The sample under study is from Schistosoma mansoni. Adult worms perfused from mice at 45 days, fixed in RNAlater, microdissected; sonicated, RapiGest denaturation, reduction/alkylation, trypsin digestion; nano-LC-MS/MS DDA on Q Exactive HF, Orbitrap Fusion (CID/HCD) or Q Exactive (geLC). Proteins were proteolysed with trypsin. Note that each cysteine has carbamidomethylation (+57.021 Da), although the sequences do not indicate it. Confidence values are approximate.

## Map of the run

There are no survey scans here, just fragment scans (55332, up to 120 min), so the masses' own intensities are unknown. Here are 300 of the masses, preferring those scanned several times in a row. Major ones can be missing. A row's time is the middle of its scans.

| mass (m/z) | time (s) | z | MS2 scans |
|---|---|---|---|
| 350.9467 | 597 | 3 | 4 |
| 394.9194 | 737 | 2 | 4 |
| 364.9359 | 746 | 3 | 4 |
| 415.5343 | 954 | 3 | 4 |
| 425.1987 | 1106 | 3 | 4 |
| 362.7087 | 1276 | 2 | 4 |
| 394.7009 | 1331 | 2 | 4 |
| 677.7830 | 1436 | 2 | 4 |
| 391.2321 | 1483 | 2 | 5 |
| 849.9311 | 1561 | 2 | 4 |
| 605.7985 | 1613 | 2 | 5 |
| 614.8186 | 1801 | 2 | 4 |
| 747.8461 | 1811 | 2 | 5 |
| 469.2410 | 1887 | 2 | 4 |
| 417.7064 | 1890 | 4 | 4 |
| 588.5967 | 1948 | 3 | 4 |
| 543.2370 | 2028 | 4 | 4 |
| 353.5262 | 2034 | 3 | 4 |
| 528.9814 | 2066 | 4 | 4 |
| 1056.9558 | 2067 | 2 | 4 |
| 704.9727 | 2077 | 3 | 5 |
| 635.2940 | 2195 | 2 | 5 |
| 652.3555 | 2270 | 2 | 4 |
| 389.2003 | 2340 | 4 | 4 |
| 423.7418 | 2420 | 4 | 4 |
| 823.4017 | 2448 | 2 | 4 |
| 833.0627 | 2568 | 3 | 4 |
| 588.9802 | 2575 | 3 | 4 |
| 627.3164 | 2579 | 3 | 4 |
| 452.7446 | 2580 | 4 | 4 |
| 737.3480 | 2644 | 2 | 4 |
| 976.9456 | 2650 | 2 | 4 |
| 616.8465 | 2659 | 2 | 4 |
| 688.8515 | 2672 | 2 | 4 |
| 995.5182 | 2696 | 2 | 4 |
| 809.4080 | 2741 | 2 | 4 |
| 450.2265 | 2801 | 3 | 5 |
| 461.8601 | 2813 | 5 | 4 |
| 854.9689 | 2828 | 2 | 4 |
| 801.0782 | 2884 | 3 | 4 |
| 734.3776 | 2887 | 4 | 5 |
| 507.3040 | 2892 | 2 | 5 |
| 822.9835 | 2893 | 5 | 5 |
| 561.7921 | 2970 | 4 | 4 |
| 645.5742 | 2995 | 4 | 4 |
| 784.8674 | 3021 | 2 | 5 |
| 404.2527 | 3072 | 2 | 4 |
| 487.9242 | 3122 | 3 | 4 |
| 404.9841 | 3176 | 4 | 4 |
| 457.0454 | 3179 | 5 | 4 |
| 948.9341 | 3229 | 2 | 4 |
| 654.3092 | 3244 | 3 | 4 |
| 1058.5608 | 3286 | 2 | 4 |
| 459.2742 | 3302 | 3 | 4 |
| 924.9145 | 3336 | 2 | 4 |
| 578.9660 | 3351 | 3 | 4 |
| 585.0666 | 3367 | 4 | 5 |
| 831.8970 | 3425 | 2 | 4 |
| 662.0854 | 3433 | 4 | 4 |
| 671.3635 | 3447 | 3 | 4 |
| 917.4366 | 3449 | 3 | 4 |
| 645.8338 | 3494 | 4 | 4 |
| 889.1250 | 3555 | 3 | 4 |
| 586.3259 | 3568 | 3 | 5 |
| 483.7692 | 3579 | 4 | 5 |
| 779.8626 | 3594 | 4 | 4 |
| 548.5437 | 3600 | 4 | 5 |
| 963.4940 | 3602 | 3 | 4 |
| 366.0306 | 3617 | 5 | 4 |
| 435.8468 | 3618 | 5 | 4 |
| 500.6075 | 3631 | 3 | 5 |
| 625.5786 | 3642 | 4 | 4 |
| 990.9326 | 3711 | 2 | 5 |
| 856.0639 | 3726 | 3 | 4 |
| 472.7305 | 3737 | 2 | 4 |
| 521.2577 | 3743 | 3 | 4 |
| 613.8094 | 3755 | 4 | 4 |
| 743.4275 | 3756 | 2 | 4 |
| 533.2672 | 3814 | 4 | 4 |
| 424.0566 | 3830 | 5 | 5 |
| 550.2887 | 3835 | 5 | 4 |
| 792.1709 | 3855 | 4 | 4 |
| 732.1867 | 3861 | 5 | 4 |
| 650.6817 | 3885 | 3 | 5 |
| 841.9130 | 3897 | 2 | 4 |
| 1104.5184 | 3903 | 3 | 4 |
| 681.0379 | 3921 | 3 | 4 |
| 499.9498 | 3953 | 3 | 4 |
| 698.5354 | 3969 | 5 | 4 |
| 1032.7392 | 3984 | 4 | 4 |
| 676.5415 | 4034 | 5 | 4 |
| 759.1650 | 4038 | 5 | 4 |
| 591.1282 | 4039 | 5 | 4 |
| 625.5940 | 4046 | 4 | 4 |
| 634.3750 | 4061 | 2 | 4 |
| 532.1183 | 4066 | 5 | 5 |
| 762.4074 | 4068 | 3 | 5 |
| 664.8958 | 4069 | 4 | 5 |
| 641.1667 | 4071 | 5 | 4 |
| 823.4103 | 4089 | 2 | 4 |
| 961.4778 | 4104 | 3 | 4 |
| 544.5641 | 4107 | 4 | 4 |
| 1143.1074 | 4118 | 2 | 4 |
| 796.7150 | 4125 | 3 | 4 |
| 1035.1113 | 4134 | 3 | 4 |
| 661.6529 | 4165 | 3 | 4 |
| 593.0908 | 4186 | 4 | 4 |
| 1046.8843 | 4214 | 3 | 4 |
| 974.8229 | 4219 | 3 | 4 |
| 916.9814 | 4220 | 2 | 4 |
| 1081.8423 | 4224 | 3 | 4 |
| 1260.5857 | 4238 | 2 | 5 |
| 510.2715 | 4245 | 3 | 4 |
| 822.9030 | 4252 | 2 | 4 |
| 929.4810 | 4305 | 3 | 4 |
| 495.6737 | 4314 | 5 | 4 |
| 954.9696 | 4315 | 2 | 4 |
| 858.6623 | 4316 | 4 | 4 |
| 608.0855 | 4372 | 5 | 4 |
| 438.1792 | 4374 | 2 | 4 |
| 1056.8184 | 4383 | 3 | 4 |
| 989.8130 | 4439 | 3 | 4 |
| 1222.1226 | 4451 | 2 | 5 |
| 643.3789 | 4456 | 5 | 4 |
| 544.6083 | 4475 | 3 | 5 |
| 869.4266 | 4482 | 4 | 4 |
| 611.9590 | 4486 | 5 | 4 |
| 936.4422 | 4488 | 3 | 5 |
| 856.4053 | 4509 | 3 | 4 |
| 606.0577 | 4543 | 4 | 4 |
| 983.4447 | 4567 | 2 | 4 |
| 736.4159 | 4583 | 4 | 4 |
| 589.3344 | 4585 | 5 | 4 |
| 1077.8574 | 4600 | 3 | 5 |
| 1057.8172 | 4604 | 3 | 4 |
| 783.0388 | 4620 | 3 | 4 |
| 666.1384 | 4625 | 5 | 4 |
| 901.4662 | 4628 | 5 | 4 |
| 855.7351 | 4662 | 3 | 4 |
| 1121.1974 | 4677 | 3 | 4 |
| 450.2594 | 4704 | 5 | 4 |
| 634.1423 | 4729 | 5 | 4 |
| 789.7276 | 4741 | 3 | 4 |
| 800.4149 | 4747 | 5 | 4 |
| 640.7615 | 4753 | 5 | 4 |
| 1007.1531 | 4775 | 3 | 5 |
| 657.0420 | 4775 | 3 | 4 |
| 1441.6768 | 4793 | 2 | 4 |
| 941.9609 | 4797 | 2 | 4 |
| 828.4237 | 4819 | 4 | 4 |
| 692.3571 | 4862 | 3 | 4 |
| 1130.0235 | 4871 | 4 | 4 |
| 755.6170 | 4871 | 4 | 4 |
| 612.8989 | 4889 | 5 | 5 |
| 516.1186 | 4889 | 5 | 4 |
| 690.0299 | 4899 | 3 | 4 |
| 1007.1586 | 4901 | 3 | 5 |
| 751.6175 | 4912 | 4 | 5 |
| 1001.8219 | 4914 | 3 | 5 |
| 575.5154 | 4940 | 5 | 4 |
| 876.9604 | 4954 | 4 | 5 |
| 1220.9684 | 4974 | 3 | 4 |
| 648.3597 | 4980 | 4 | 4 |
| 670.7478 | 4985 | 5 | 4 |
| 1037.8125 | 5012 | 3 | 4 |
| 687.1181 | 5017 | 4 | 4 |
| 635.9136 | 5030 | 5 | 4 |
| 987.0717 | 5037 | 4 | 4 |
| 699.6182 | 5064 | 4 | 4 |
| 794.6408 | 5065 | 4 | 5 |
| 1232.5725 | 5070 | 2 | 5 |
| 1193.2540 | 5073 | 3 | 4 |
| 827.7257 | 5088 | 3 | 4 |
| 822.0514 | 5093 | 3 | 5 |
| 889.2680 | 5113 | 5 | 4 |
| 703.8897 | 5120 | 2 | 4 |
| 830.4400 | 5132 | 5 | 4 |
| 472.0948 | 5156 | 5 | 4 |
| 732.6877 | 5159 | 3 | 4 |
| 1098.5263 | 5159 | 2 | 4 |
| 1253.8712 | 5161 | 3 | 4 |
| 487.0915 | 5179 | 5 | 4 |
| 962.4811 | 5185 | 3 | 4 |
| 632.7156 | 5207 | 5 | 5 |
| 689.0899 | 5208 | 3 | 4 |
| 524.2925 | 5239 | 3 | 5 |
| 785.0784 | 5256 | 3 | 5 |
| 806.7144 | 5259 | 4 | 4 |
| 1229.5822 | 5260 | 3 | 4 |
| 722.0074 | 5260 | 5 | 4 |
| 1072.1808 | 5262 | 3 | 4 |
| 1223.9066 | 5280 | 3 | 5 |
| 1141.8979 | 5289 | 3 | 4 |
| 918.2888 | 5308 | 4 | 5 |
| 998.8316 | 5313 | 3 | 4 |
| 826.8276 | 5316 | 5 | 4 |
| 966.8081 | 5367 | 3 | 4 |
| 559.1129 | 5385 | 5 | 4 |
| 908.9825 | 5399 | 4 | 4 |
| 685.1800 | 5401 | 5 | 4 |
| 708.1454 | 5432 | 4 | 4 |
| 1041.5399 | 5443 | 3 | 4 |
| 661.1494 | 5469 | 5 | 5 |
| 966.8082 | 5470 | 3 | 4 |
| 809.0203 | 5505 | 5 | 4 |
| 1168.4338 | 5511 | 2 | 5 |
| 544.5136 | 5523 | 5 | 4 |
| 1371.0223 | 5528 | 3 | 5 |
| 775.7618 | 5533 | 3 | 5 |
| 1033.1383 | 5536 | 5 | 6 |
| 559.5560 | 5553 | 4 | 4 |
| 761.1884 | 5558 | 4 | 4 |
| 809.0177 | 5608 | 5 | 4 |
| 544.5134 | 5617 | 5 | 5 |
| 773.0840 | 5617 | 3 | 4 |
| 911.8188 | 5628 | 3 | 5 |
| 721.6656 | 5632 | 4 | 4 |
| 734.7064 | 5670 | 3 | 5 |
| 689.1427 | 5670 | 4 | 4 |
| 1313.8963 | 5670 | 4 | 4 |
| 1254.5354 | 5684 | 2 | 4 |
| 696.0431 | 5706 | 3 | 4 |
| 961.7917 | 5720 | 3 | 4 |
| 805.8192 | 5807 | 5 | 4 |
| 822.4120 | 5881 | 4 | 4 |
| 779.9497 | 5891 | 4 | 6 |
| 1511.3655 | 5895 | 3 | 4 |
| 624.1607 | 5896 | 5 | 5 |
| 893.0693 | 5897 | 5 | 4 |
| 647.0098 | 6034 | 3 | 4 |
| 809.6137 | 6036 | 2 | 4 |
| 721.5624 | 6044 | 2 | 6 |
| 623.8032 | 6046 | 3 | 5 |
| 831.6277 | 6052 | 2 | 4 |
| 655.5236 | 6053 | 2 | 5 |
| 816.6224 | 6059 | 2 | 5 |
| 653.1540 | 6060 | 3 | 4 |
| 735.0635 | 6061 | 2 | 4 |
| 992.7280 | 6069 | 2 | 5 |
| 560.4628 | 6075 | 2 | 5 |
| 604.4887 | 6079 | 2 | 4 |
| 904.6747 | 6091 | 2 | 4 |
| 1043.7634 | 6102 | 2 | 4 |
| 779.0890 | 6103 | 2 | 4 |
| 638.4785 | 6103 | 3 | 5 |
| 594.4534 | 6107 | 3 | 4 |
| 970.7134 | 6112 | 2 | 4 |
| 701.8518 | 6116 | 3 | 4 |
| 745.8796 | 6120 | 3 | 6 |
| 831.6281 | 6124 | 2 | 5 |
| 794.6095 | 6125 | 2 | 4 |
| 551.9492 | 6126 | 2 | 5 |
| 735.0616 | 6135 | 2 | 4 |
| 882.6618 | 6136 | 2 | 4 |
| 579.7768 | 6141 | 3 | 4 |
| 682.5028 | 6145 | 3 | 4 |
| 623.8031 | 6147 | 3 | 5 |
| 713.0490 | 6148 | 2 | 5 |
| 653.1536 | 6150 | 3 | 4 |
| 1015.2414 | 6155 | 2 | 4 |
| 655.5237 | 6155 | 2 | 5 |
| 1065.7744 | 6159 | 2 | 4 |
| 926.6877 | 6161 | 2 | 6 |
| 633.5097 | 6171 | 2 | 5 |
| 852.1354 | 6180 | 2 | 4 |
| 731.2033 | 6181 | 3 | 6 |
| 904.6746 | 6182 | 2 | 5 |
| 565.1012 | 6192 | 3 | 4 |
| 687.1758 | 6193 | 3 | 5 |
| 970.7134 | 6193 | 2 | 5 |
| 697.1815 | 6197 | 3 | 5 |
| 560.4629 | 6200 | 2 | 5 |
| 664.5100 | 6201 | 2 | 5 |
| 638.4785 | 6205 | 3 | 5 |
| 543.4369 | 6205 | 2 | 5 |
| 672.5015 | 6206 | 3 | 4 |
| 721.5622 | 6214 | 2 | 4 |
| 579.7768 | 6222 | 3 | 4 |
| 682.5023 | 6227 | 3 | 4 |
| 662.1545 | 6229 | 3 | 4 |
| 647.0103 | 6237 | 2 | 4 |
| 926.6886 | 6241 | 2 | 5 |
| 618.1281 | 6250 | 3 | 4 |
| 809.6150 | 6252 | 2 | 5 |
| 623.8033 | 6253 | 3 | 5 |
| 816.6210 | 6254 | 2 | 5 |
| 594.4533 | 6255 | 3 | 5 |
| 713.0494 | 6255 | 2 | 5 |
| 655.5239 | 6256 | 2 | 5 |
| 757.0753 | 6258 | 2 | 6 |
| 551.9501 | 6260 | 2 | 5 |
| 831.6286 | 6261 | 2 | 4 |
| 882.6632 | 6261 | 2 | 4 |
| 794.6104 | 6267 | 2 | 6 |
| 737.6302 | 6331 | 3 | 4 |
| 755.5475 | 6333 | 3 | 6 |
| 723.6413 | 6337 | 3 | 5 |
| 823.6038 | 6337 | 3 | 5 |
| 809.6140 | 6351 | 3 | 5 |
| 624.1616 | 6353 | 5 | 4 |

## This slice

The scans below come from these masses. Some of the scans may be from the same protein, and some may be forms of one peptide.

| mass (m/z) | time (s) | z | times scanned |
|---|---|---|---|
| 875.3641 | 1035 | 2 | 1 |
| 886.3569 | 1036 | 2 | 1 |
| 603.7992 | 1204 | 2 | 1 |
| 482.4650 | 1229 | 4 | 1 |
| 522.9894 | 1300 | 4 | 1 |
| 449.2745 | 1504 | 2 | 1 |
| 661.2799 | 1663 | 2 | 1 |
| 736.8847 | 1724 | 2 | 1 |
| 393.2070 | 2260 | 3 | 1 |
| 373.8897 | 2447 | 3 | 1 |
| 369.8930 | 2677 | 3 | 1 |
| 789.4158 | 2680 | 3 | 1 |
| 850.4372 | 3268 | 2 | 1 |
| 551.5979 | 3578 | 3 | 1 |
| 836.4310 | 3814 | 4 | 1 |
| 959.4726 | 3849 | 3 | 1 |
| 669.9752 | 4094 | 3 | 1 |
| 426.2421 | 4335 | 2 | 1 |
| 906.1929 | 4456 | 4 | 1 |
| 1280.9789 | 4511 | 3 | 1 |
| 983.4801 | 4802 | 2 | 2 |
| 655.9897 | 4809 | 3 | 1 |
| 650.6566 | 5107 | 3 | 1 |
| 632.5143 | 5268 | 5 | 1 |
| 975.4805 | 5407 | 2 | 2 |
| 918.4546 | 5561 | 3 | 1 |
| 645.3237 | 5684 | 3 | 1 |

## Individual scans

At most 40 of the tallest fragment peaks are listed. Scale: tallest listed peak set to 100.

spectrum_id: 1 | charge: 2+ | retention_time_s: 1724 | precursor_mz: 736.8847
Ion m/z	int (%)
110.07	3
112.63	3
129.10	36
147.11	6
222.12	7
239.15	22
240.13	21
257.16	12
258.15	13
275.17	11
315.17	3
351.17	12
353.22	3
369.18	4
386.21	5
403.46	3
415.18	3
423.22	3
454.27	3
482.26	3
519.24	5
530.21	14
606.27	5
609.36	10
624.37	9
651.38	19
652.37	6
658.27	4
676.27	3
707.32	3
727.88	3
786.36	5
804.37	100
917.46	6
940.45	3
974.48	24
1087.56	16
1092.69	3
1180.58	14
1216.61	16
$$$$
Rank 1: QKELGLPTSEDQK
Confidence: confident
Protein: Nuclear migration protein nudC (G4LYV3)
Annotation:
ion	m/z
y1-H2O	129.10
y1	147.11
b2-H2O	239.15
b2-NH3	240.13
b2	257.16
y2-NH3	258.15
y2	275.17
b3-NH3	369.18
b3	386.21
PTSE internal	415.18
b4-NH3	482.26
y4	519.24
PTSED internal	530.21
y5	606.27
b6-H2O	651.38
b6-NH3	652.37
PTSEDQ internal	658.27
y6	707.32
precursor-H2O++	727.88
y7-H2O	786.36
y7	804.37
y8	917.46
y9	974.48
y10	1087.56
b11-H2O	1180.58
y11	1216.61

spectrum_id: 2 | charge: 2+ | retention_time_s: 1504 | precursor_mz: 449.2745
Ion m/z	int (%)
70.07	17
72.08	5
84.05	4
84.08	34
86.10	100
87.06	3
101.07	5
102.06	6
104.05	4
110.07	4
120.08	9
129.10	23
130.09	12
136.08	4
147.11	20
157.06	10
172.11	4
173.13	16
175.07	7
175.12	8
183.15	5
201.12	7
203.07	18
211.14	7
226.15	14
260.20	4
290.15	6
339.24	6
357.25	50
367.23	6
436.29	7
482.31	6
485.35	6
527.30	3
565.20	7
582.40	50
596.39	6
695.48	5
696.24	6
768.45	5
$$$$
Rank 1: SDLPKPIK
Confidence: confident
Protein: Nuclear migration protein nudC (G4LYV3)
Annotation:
ion	m/z
imm. P	70.07
imm. K-NH3	84.08
imm. L/I	86.10
y1-H2O	129.10
y1-NH3	130.09
y1	147.11
a2	175.07
LP-CO internal	183.15
b2	203.07
LP internal	211.14
PK internal	226.15
y2	260.20
y3-H2O	339.24
y3	357.25
LPKP internal	436.29
y4	485.35
y5	582.40
y6	695.48

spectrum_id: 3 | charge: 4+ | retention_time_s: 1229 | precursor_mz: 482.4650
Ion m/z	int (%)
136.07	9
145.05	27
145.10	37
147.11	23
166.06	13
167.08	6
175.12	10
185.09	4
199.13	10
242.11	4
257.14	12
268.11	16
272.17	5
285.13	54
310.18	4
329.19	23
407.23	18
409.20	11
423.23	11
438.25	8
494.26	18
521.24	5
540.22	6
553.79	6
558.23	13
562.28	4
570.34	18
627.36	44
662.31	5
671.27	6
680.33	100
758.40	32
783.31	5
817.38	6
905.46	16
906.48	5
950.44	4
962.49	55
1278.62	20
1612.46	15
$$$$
Rank 1: no confident match

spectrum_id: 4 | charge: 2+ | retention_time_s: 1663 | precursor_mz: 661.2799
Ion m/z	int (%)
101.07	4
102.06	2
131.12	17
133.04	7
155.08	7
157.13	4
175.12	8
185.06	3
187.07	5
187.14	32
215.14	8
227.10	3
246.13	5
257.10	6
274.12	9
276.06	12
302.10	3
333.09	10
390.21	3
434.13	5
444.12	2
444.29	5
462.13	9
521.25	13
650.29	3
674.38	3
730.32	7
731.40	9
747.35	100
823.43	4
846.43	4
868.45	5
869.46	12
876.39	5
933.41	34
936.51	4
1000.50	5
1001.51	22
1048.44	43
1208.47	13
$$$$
Rank 1: ICDGEPEMNTR
Confidence: confident
Protein: Nuclear migration protein nudC (G4LYV3)
Annotation:
ion	m/z
imm. E	102.06
imm. C(cam)	133.04
y1	175.12
GE internal	187.07
EP internal	227.10
a2	246.13
b2	274.12
CD internal	276.06
DGE internal	302.10
CDG internal	333.09
y3	390.21
CDGE internal	462.13
y4	521.25
y5	650.29
y6-NH3	730.32
y6	747.35
y7	876.39
y8	933.41
y9	1048.44
y10	1208.47

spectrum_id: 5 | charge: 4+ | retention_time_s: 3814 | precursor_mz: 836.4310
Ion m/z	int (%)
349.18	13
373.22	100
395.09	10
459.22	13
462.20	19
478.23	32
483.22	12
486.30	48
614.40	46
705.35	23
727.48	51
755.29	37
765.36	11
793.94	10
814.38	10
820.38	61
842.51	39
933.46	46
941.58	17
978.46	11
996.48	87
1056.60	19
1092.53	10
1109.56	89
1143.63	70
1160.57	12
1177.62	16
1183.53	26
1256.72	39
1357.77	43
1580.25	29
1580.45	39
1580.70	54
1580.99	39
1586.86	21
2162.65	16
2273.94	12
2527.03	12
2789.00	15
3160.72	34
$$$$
Rank 1: LKPNEGNGADLPNYSWTQTLSDVDIKIPTR
Confidence: probable
Protein: Nuclear migration protein nudC (G4LYV3)
Annotation:
ion	m/z
y3	373.22
PNYS internal	462.20
y4	486.30
y5	614.40
y6	727.48
y14++	793.94
y7	842.51
y8	941.58
b10-H2O	978.46
b10	996.48
y9	1056.60
b11-NH3	1092.53
b11	1109.56
y10	1143.63
y11	1256.72
y12	1357.77
y14	1586.86

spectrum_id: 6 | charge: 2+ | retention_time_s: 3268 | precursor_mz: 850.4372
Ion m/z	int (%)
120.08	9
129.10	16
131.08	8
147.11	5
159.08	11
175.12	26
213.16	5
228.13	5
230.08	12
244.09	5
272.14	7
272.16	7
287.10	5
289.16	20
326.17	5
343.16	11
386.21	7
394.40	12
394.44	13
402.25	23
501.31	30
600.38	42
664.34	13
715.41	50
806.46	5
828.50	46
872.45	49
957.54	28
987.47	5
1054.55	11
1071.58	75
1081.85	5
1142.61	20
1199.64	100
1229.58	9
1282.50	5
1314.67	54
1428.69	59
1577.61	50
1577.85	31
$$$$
Rank 1: SAINDGANEIDVVINR
Confidence: confident
Protein: deoxyribose-phosphate aldolase (A0A3Q0KNP1)
Annotation:
ion	m/z
a2	131.08
b2	159.08
y1	175.12
VI internal	213.16
IN internal	228.13
ND internal	230.08
NE internal	244.09
y2-NH3	272.14
b3	272.16
NDG internal	287.10
y2	289.16
IND internal	343.16
b4	386.21
y3	402.25
y4	501.31
y5	600.38
y6	715.41
y7	828.50
y8	957.54
y9-NH3	1054.55
y9	1071.58
y10	1142.61
y11	1199.64
y12	1314.67

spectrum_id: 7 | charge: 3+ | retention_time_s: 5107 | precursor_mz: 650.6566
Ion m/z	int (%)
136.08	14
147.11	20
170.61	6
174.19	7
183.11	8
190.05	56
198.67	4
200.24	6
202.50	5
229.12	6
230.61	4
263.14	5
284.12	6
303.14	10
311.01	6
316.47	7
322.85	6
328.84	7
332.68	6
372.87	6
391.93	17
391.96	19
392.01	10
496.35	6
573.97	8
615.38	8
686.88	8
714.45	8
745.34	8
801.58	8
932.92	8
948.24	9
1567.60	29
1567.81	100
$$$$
Rank 1: (+42.01)-M(+15.99)LATEMDLDSAVQQVLK
Confidence: probable
Protein: 40S ribosomal protein S12 (G4VAJ9)
Annotation:
ion	m/z
y1	147.11
b1	190.05
b2	303.14
y5	615.38
y6	714.45

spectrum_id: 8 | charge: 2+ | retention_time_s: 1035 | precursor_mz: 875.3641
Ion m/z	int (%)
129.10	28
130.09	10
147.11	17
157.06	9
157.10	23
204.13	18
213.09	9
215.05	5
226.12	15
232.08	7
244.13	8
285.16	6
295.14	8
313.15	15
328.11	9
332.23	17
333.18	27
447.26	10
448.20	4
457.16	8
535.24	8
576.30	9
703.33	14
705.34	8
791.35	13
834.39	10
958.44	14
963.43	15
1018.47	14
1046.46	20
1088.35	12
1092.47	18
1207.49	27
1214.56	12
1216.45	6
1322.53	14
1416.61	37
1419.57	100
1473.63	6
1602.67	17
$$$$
Rank 1: VGSSPDDEEEEEDKGK
Confidence: probable
Protein: Nuclear migration protein nudC (G4LYV3)
Annotation:
ion	m/z
a2	129.10
y1-NH3	130.09
y1	147.11
b2	157.10
y2	204.13
PD internal	213.09
b3-H2O	226.12
b3	244.13
b4-H2O	313.15
PDD internal	328.11
y3	332.23
y4	447.26
PDDE internal	457.16
y5	576.30
y6	705.34
y7	834.39
y8	963.43
y9	1092.47
y10	1207.49
y11	1322.53
y12	1419.57
Another precursor seems to contribute: ACSTNTRPSAPASDGEK, 2+, precursor 874.90. Ions: b2 232.08, y3 333.18, y4 448.20, y5 535.24, y7 703.33, b7 791.35, y10 958.44, b10 1046.46, b12 1214.56, b14 1416.61, b16 1602.67

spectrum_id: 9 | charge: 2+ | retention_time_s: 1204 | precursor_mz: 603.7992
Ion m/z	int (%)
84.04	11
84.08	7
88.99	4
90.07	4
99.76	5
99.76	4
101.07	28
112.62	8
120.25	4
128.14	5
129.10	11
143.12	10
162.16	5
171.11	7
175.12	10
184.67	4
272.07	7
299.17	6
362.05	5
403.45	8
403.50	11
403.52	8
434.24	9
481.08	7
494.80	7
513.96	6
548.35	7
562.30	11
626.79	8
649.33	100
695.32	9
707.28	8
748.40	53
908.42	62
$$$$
Rank 1: VAQCVSGATASR
Confidence: confident
Protein: Pre-mRNA processing protein prp39-related (A0A3Q0KT32)
Annotation:
ion	m/z
imm. Q-NH3	84.04
imm. Q	101.07
a2	143.12
b2	171.11
y1	175.12
b3	299.17
y4	434.24
y6	562.30
y7	649.33
y8	748.40
y9	908.42

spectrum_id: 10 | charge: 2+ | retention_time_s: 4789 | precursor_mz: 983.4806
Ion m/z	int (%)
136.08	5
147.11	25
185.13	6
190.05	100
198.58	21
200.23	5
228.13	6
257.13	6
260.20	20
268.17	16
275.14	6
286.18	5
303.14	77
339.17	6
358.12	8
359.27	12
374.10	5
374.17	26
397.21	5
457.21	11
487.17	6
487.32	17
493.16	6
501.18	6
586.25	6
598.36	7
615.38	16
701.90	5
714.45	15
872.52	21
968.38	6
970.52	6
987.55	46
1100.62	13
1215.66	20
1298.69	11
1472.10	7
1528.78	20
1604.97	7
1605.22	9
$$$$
Compared with scan 7, the neutral mass is about 16.00 Da heavier. The peaks in common include scan 7's b1, b2, y1, y5 and y6.
Rank 1: (+42.01)-M(+15.99)LATEM(+15.99)DLDSAVQQVLK
Confidence: confident
Protein: 40S ribosomal protein S12 (G4VAJ9)
Annotation:
ion	m/z
y1	147.11
LA internal	185.13
b1	190.05
VQ internal	228.13
QQ internal	257.13
y2	260.20
LAT-H2O internal	268.17
a2	275.14
LAT internal	286.18
b2	303.14
y3	359.27
b3	374.17
b4-H2O	457.21
y4	487.32
TEM(+15.99)D internal	493.16
b5-H2O	586.25
y5-NH3	598.36
y5	615.38
y6	714.45
y8	872.52
y9-NH3	970.52
y9	987.55
y11	1215.66
y12-CH4SO	1298.69
y14-CH4SO	1528.78

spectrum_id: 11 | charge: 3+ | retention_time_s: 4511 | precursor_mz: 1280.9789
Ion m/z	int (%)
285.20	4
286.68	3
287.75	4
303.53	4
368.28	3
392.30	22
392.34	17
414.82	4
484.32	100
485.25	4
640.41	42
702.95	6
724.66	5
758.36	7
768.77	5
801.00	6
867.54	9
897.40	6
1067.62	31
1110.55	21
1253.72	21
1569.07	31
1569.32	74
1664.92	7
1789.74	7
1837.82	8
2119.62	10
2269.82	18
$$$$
Rank 1: VFATEFSSQLPGTNSSTLIQSDNYSVAENIGVPIVR
Confidence: possible
Protein: C2 domain-containing protein (A0A5K4F0M3), if the peptide is right
Annotation:
ion	m/z
y4	484.32
y6	640.41
y8	867.54
y10	1067.62
b10	1110.55
y12	1253.72

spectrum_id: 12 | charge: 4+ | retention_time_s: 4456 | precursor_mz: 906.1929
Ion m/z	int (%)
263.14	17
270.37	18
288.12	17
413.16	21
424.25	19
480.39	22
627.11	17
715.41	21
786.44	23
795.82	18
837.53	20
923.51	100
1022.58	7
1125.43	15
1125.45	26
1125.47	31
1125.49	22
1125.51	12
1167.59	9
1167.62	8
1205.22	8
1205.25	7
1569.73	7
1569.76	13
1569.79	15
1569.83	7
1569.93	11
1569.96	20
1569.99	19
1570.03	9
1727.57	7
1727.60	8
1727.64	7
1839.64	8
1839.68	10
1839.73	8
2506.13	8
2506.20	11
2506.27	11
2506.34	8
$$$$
Rank 1: YVYQMSHDTPAEDSVISFVTGNSAVHAIADQLR
Confidence: possible
Protein: 5'-AMP-activated protein kinase subunit beta-1 (A0A7D3V6C7), if the peptide is right
Annotation:
ion	m/z
b2	263.14
PAED internal	413.16
y6	715.41
y7	786.44
y8	923.51
y9	1022.58
b9	1125.47

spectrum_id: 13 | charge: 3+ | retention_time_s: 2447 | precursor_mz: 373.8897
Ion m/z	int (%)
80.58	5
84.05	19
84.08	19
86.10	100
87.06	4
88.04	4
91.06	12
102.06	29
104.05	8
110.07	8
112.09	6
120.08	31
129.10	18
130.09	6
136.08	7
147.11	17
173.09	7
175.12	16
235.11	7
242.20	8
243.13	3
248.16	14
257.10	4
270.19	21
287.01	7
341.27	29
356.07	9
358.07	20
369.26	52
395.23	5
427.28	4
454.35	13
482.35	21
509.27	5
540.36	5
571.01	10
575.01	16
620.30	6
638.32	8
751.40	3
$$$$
Rank 1: RLVLENFTK
Confidence: confident
Protein: Nuclear migration protein nudC (G4LYV3)
Annotation:
ion	m/z
imm. E-H2O	84.05
imm. K-NH3	84.08
imm. L/I	86.10
imm. N	87.06
imm. E	102.06
imm. R-NH3	112.09
imm. F	120.08
y1-H2O	129.10
y1-NH3	130.09
y1	147.11
a2	242.20
LE internal	243.13
y2	248.16
b2	270.19
a3	341.27
b3	369.26
y3	395.23
a4	454.35
b4	482.35
y4	509.27
y5-H2O	620.30
y5	638.32
y6	751.40

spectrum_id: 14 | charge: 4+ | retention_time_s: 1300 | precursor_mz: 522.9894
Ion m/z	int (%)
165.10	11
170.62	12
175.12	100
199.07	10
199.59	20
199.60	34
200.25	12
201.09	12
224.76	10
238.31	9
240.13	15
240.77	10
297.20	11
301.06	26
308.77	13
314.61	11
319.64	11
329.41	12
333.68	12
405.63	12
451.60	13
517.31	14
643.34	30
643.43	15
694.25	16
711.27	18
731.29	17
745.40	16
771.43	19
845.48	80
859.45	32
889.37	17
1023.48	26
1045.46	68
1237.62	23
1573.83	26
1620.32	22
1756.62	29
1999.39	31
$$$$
Rank 1: TNNHEDINEYNNNDVKR
Confidence: probable
Protein: Putative cationic amino acid transporter (A0A3Q0KTL1)
Annotation:
ion	m/z
y1	175.12
b2-NH3	199.07
y4	517.31
b6-NH3	694.25
b6	711.27
y6	745.40
y7	859.45

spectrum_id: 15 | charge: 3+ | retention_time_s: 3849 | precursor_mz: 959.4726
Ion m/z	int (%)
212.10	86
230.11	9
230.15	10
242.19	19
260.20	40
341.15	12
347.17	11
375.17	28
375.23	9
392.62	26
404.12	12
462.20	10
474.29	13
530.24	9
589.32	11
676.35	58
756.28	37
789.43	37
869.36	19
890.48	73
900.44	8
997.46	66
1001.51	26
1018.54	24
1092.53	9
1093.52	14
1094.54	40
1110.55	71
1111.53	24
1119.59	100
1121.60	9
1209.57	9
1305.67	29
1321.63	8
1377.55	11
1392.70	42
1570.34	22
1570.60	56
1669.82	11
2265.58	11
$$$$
Rank 1: LKPNEGN(+0.98)GADLPNYSWTQTLSDVDIK
Confidence: likely
Alternative assignments: LKPN(+0.98)EGNGADLPNYSWTQTLSDVDIK (unlikely)
The doubt is over which residue is modified.
Protein: Nuclear migration protein nudC (G4LYV3)
Annotation (first sequence):
ion	m/z
TQ internal	230.11
b2	242.19
y2	260.20
PNE internal	341.15
PNY internal	375.17
y3	375.23
PNYS internal	462.20
y4	474.29
y5	589.32
y6	676.35
y7	789.43
y8	890.48
b10	997.46
y9-NH3	1001.51
y9	1018.54
b11-H2O	1092.53
b11-NH3	1093.52
b11	1110.55
y10	1119.59
y11	1305.67
b13	1321.63
y12	1392.70
y14	1669.82

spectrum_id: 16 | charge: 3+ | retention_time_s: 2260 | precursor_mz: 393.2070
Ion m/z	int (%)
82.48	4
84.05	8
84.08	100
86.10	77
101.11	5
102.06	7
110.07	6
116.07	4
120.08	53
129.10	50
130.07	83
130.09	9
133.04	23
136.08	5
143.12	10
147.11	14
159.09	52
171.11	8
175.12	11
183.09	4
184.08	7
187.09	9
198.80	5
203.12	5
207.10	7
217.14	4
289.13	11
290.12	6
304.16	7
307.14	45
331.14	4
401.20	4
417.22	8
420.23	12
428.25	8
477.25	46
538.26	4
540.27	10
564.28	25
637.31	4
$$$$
Rank 1: KLGEWSGLCK
Confidence: confident
Protein: 40S ribosomal protein S12 (G4VAJ9)
Annotation:
ion	m/z
imm. E-H2O	84.05
imm. K-NH3	84.08
imm. L/I	86.10
a1	101.11
imm. E	102.06
y1-H2O	129.10
y1-NH3	130.09
imm. C(cam)	133.04
y1	147.11
imm. W	159.09
y2-H2O	289.13
y2-NH3	290.12
y2	307.14
GLC internal	331.14
y3	420.23
b4	428.25
y4	477.25
y5	564.28

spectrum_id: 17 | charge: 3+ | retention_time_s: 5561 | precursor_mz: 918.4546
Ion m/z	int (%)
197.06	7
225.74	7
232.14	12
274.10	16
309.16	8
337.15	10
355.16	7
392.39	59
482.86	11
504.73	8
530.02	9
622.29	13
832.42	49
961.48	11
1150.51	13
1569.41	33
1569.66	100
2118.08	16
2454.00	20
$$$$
Rank 1: SDAILGATADAVGVFEQFEPIFQDGR
Confidence: possible
Protein: Predicted actin-bundling protein-like protein (G4LUM3), if the peptide is right
Annotation:
ion	m/z
y2	232.14
b3	274.10
y5	622.29
y7	832.42
y8	961.48

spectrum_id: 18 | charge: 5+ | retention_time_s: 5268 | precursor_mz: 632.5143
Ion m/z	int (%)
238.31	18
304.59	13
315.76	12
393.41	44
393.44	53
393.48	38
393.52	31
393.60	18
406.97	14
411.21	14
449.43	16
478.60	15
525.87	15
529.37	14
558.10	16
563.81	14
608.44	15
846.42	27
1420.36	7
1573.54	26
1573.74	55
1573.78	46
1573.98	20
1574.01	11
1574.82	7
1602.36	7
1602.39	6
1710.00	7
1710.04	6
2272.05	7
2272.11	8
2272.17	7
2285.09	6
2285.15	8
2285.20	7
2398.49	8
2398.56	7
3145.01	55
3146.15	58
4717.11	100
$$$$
Rank 1: unidentified

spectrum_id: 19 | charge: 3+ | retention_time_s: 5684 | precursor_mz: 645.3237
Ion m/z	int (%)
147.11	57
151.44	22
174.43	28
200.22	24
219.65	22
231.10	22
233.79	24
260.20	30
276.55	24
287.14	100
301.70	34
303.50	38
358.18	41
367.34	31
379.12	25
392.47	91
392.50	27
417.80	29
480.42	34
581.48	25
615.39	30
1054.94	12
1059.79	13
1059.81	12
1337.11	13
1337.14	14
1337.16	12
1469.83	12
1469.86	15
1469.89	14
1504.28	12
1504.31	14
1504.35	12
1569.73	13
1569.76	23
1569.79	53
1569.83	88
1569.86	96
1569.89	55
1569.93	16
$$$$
Rank 1: (+42.01)-MLATEMDLDSAVQQVLK
Confidence: probable
Protein: 40S ribosomal protein S12 (G4VAJ9)
Annotation:
ion	m/z
y2	260.20
b2	287.14
b3	358.18
y5	615.39

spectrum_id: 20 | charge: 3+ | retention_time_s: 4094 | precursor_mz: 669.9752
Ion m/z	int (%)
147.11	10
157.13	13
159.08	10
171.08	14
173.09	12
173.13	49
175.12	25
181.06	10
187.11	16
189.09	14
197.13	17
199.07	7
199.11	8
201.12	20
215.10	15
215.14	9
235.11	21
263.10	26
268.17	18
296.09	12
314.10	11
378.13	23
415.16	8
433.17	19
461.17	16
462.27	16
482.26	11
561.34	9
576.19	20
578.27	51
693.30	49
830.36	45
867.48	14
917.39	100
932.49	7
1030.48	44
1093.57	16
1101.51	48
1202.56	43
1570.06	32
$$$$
Rank 1: ESDFDVLTALSHDMANSR
Confidence: probable
Protein: 5'-AMP-activated protein kinase subunit beta-1 (A0A7D3V6C7)
Annotation:
ion	m/z
TA internal	173.09
LS-CO internal	173.13
y1	175.12
DV-CO internal	187.11
a2	189.09
LT-H2O internal	197.13
b2-H2O	199.07
LS internal	201.12
DV internal	215.10
LT internal	215.14
DF-CO internal	235.11
DF internal	263.10
b3-H2O	314.10
DFD internal	378.13
b4-H2O	461.17
b5-H2O	576.19
y5	578.27
y6	693.30
y7	830.36
y8	917.39
y9	1030.48
y10	1101.51
y11	1202.56

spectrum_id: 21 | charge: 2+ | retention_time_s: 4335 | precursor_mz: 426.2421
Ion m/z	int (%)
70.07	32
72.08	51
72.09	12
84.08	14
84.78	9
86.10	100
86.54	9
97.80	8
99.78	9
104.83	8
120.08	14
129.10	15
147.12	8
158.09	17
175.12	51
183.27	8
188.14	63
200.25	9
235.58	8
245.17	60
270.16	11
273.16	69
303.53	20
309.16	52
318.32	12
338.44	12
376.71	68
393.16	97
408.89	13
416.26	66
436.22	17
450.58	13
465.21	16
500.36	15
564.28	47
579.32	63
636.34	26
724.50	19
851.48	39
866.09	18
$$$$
Rank 1: KSGYQLR
Confidence: confident
Protein: Smp_202400 (A0A3Q0KUW8)
Annotation:
ion	m/z
imm. K-NH3	84.08
imm. L/I	86.10
y1-NH3	158.09
y1	175.12
a3	245.17
b3	273.16
y3	416.26
b4	436.22
b5	564.28
y4	579.32
y5	636.34

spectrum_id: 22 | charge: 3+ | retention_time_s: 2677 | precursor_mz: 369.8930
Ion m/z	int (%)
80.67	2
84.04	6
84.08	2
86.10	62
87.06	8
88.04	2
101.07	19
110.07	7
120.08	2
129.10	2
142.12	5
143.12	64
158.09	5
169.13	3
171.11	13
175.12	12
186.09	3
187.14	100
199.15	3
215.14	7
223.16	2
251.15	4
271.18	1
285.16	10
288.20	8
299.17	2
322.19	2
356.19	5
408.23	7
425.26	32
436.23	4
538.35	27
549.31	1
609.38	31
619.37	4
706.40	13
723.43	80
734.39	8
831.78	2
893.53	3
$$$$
Rank 1: TLGINALHIR
Confidence: confident
Protein: Putative 40s ribosomal protein S14 (G4VHS0)
Annotation:
ion	m/z
imm. L/I	86.10
imm. N	87.06
imm. H	110.07
LG-CO internal	143.12
y1-NH3	158.09
LG internal	171.11
y1	175.12
NA internal	186.09
a2	187.14
b2	215.14
LH-CO internal	223.16
LH internal	251.15
y2-NH3	271.18
GIN internal	285.16
y2	288.20
INA internal	299.17
ALH internal	322.19
GINA internal	356.19
y3-NH3	408.23
y3	425.26
NALH internal	436.23
y4	538.35
y5	609.38
y6-NH3	706.40
y6	723.43
y8	893.53

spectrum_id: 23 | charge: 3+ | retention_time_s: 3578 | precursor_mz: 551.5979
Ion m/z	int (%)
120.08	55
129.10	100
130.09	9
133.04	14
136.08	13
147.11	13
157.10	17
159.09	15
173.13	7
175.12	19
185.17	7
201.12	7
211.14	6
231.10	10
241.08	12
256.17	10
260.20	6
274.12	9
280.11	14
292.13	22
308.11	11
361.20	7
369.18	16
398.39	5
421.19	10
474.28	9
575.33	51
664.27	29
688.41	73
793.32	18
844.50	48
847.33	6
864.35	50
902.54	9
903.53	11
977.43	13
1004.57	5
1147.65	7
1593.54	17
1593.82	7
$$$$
Rank 1: GVVLCFLAENCNEK
Confidence: confident
Protein: 40S ribosomal protein S12 (G4VAJ9)
Annotation:
ion	m/z
imm. F	120.08
a2	129.10
y1-NH3	130.09
imm. C(cam)	133.04
y1	147.11
b2	157.10
b3	256.17
LC internal	274.12
CF-CO internal	280.11
CF internal	308.11
LCF internal	421.19
y5	664.27
y6	793.32
y7	864.35
y8	977.43

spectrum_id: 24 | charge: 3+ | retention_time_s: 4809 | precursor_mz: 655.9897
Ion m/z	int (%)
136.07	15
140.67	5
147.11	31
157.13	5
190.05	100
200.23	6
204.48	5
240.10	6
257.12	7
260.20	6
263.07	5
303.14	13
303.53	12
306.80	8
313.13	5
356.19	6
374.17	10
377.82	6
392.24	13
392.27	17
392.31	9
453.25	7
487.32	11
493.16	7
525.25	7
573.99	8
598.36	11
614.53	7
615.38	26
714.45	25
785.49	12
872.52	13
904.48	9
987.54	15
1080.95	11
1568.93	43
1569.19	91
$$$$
The same neutral mass as scan 10, in a different charge state and at about the same time. The peaks in common include that scan's b3, y1, y2, y4, y5, y6, y8 and y9.
Rank 1: (+42.01)-M(+15.99)LATEM(+15.99)DLDSAVQQVLK
Confidence: confident
Protein: 40S ribosomal protein S12 (G4VAJ9)
Annotation:
ion	m/z
y1	147.11
b1	190.05
QQ internal	257.12
y2	260.20
M(+15.99)D internal	263.07
b2	303.14
VQQ internal	356.19
b3	374.17
y4	487.32
TEM(+15.99)D internal	493.16
y5-NH3	598.36
y5	615.38
y6	714.45
y7	785.49
y8	872.52
y9	987.54

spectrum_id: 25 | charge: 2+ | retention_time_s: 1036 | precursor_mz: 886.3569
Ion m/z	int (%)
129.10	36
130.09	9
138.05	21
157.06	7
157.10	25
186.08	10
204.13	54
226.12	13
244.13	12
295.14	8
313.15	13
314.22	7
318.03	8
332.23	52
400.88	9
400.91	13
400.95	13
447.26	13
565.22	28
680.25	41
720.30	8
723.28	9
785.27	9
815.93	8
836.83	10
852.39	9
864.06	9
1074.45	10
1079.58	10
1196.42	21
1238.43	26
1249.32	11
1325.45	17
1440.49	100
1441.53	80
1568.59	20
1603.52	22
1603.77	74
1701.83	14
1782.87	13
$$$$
Relative to scan 8, this peptide measures about 21.99 Da heavier. Recurring here: that scan's b2, b3, y2, y3 and y4.
Rank 1: VGSSPDDEEEEEDKGK and a sodium ion in place of a proton (+21.982 Da), position not fixed by the fragments
Confidence: probable
Protein: Nuclear migration protein nudC (G4LYV3)
Annotation:
ion	m/z
a2	129.10
y1-NH3	130.09
b2	157.10
y2	204.13
b3-H2O	226.12
b3	244.13
b4-H2O	313.15
y3-H2O	314.22
y3	332.23
y4	447.26
b6	565.22
b7	680.25
y15++	836.83
y9-H2O	1074.45
b11	1196.42
b13	1440.49
b14	1568.59

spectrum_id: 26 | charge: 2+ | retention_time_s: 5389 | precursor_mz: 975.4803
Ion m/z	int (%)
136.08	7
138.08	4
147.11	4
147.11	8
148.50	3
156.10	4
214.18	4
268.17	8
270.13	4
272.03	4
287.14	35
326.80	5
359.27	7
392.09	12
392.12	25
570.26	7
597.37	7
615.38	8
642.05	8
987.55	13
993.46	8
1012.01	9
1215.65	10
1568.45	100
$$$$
Compared with scan 10, this peptide measures about 16.00 Da lighter. Recurring here: that scan's y1, y3, y5, y9 and y11. Shifted by that mass: scan 10's b2 to 287.14.
Rank 1: (+42.01)-MLATEM(+15.99)DLDSAVQQVLK
Confidence: probable
Protein: 40S ribosomal protein S12 (G4VAJ9)
Annotation:
ion	m/z
y1	147.11
b2	287.14
y3	359.27
b5-H2O	570.26
y5	615.38
y9	987.55
y11	1215.65

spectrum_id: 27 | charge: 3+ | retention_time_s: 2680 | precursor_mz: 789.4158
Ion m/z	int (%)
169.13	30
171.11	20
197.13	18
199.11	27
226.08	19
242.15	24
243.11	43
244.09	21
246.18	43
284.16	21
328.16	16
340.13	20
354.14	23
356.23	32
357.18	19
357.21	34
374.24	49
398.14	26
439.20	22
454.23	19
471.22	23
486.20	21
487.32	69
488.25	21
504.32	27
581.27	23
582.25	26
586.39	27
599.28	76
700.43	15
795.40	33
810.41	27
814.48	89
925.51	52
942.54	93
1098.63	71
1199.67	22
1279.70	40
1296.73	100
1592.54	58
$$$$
Rank 1: LDQNQPVSTSPTGVQNNVIQVK
Confidence: confident
Protein: 5'-AMP-activated protein kinase subunit beta-1 (A0A7D3V6C7)
Annotation:
ion	m/z
PV-CO internal	169.13
PT-CO internal	171.11
PV internal	197.13
PT internal	199.11
IQ internal	242.15
QN internal	243.11
DQ internal	244.09
y2	246.18
PVS internal	284.16
NNV internal	328.16
y3-H2O	356.23
b3	357.18
y3-NH3	357.21
y3	374.24
b4	471.22
DQNQ internal	486.20
y4	487.32
b5-H2O	581.27
b5-NH3	582.25
y5	586.39
b5	599.28
y6	700.43
b7	795.40
y7	814.48
y8-NH3	925.51
y8	942.54
y10	1098.63
y11	1199.67
y12-NH3	1279.70
y12	1296.73

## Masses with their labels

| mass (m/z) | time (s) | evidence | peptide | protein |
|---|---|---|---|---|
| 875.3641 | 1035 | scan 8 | VGSSPDDEEEEEDKGK | Nuclear migration protein nudC (G4LYV3) |
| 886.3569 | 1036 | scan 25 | VGSSPDDEEEEEDKGK + a sodium ion in place of a proton (+21.982 Da) (site open) | Nuclear migration protein nudC (G4LYV3) |
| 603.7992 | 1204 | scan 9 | VAQCVSGATASR | Pre-mRNA processing protein prp39-related (A0A3Q0KT32) |
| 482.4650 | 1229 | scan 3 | no label | - |
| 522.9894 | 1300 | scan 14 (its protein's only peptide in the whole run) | TNNHEDINEYNNNDVKR | Putative cationic amino acid transporter (A0A3Q0KTL1) (rests on one peptide) |
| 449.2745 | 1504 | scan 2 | SDLPKPIK | Nuclear migration protein nudC (G4LYV3) |
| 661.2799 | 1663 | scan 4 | ICDGEPEMNTR | Nuclear migration protein nudC (G4LYV3) |
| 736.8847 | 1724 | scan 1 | QKELGLPTSEDQK | Nuclear migration protein nudC (G4LYV3) |
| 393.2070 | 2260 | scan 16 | KLGEWSGLCK | 40S ribosomal protein S12 (G4VAJ9) |
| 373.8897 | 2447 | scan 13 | RLVLENFTK | Nuclear migration protein nudC (G4LYV3) |
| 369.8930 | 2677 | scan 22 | TLGINALHIR | Putative 40s ribosomal protein S14 (G4VHS0) |
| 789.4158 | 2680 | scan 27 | LDQNQPVSTSPTGVQNNVIQVK | 5'-AMP-activated protein kinase subunit beta-1 (A0A7D3V6C7) |
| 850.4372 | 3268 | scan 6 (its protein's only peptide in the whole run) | SAINDGANEIDVVINR | deoxyribose-phosphate aldolase (A0A3Q0KNP1) (rests on one peptide) |
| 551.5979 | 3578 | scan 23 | GVVLCFLAENCNEK | 40S ribosomal protein S12 (G4VAJ9) |
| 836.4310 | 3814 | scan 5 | LKPNEGNGADLPNYSWTQTLSDVDIKIPTR | Nuclear migration protein nudC (G4LYV3) |
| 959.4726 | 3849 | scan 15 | LKPNEGN(+0.98)GADLPNYSWTQTLSDVDIK (site uncertain) | Nuclear migration protein nudC (G4LYV3) |
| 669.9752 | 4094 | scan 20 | ESDFDVLTALSHDMANSR | 5'-AMP-activated protein kinase subunit beta-1 (A0A7D3V6C7) |
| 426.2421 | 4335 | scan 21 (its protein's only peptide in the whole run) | KSGYQLR | Smp_202400 (A0A3Q0KUW8) (rests on one peptide) |
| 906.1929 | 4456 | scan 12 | YVYQMSHDTPAEDSVISFVTGNSAVHAIADQLR (uncertain) | 5'-AMP-activated protein kinase subunit beta-1 (A0A7D3V6C7), if the peptide is right |
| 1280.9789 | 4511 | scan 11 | VFATEFSSQLPGTNSSTLIQSDNYSVAENIGVPIVR (uncertain) | C2 domain-containing protein (A0A5K4F0M3), if the peptide is right |
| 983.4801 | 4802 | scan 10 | (+42.01)-M(+15.99)LATEM(+15.99)DLDSAVQQVLK | 40S ribosomal protein S12 (G4VAJ9) |
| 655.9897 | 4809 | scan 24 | (+42.01)-M(+15.99)LATEM(+15.99)DLDSAVQQVLK | 40S ribosomal protein S12 (G4VAJ9) |
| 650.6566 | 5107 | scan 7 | (+42.01)-M(+15.99)LATEMDLDSAVQQVLK | 40S ribosomal protein S12 (G4VAJ9) |
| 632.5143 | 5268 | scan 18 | no label | - |
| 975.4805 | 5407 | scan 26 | (+42.01)-MLATEM(+15.99)DLDSAVQQVLK | 40S ribosomal protein S12 (G4VAJ9) |
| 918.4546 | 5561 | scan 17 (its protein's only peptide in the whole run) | SDAILGATADAVGVFEQFEPIFQDGR (uncertain) | Predicted actin-bundling protein-like protein (G4LUM3), if the peptide is right (rests on one peptide) |
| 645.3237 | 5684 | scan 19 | (+42.01)-MLATEMDLDSAVQQVLK | 40S ribosomal protein S12 (G4VAJ9) |

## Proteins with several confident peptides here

- Scans 1, 2, 4, 5, 8, 13, 15 and 25: 7 peptides of Nuclear migration protein nudC (G4LYV3). These scans cover residues 46-54, 129-182, 251-261 and 290-302 of its 325 residues.
- Scans 7, 10, 16, 19, 23, 24 and 26: 3 peptides of 40S ribosomal protein S12 (G4VAJ9). These scans cover residues 1-17, 40-53 and 78-87 of its 131 residues.
- Scans 20 and 27: 2 peptides of 5'-AMP-activated protein kinase subunit beta-1 (A0A7D3V6C7). These scans cover residues 154-193 of its 346 residues. Scan 12 may belong here too.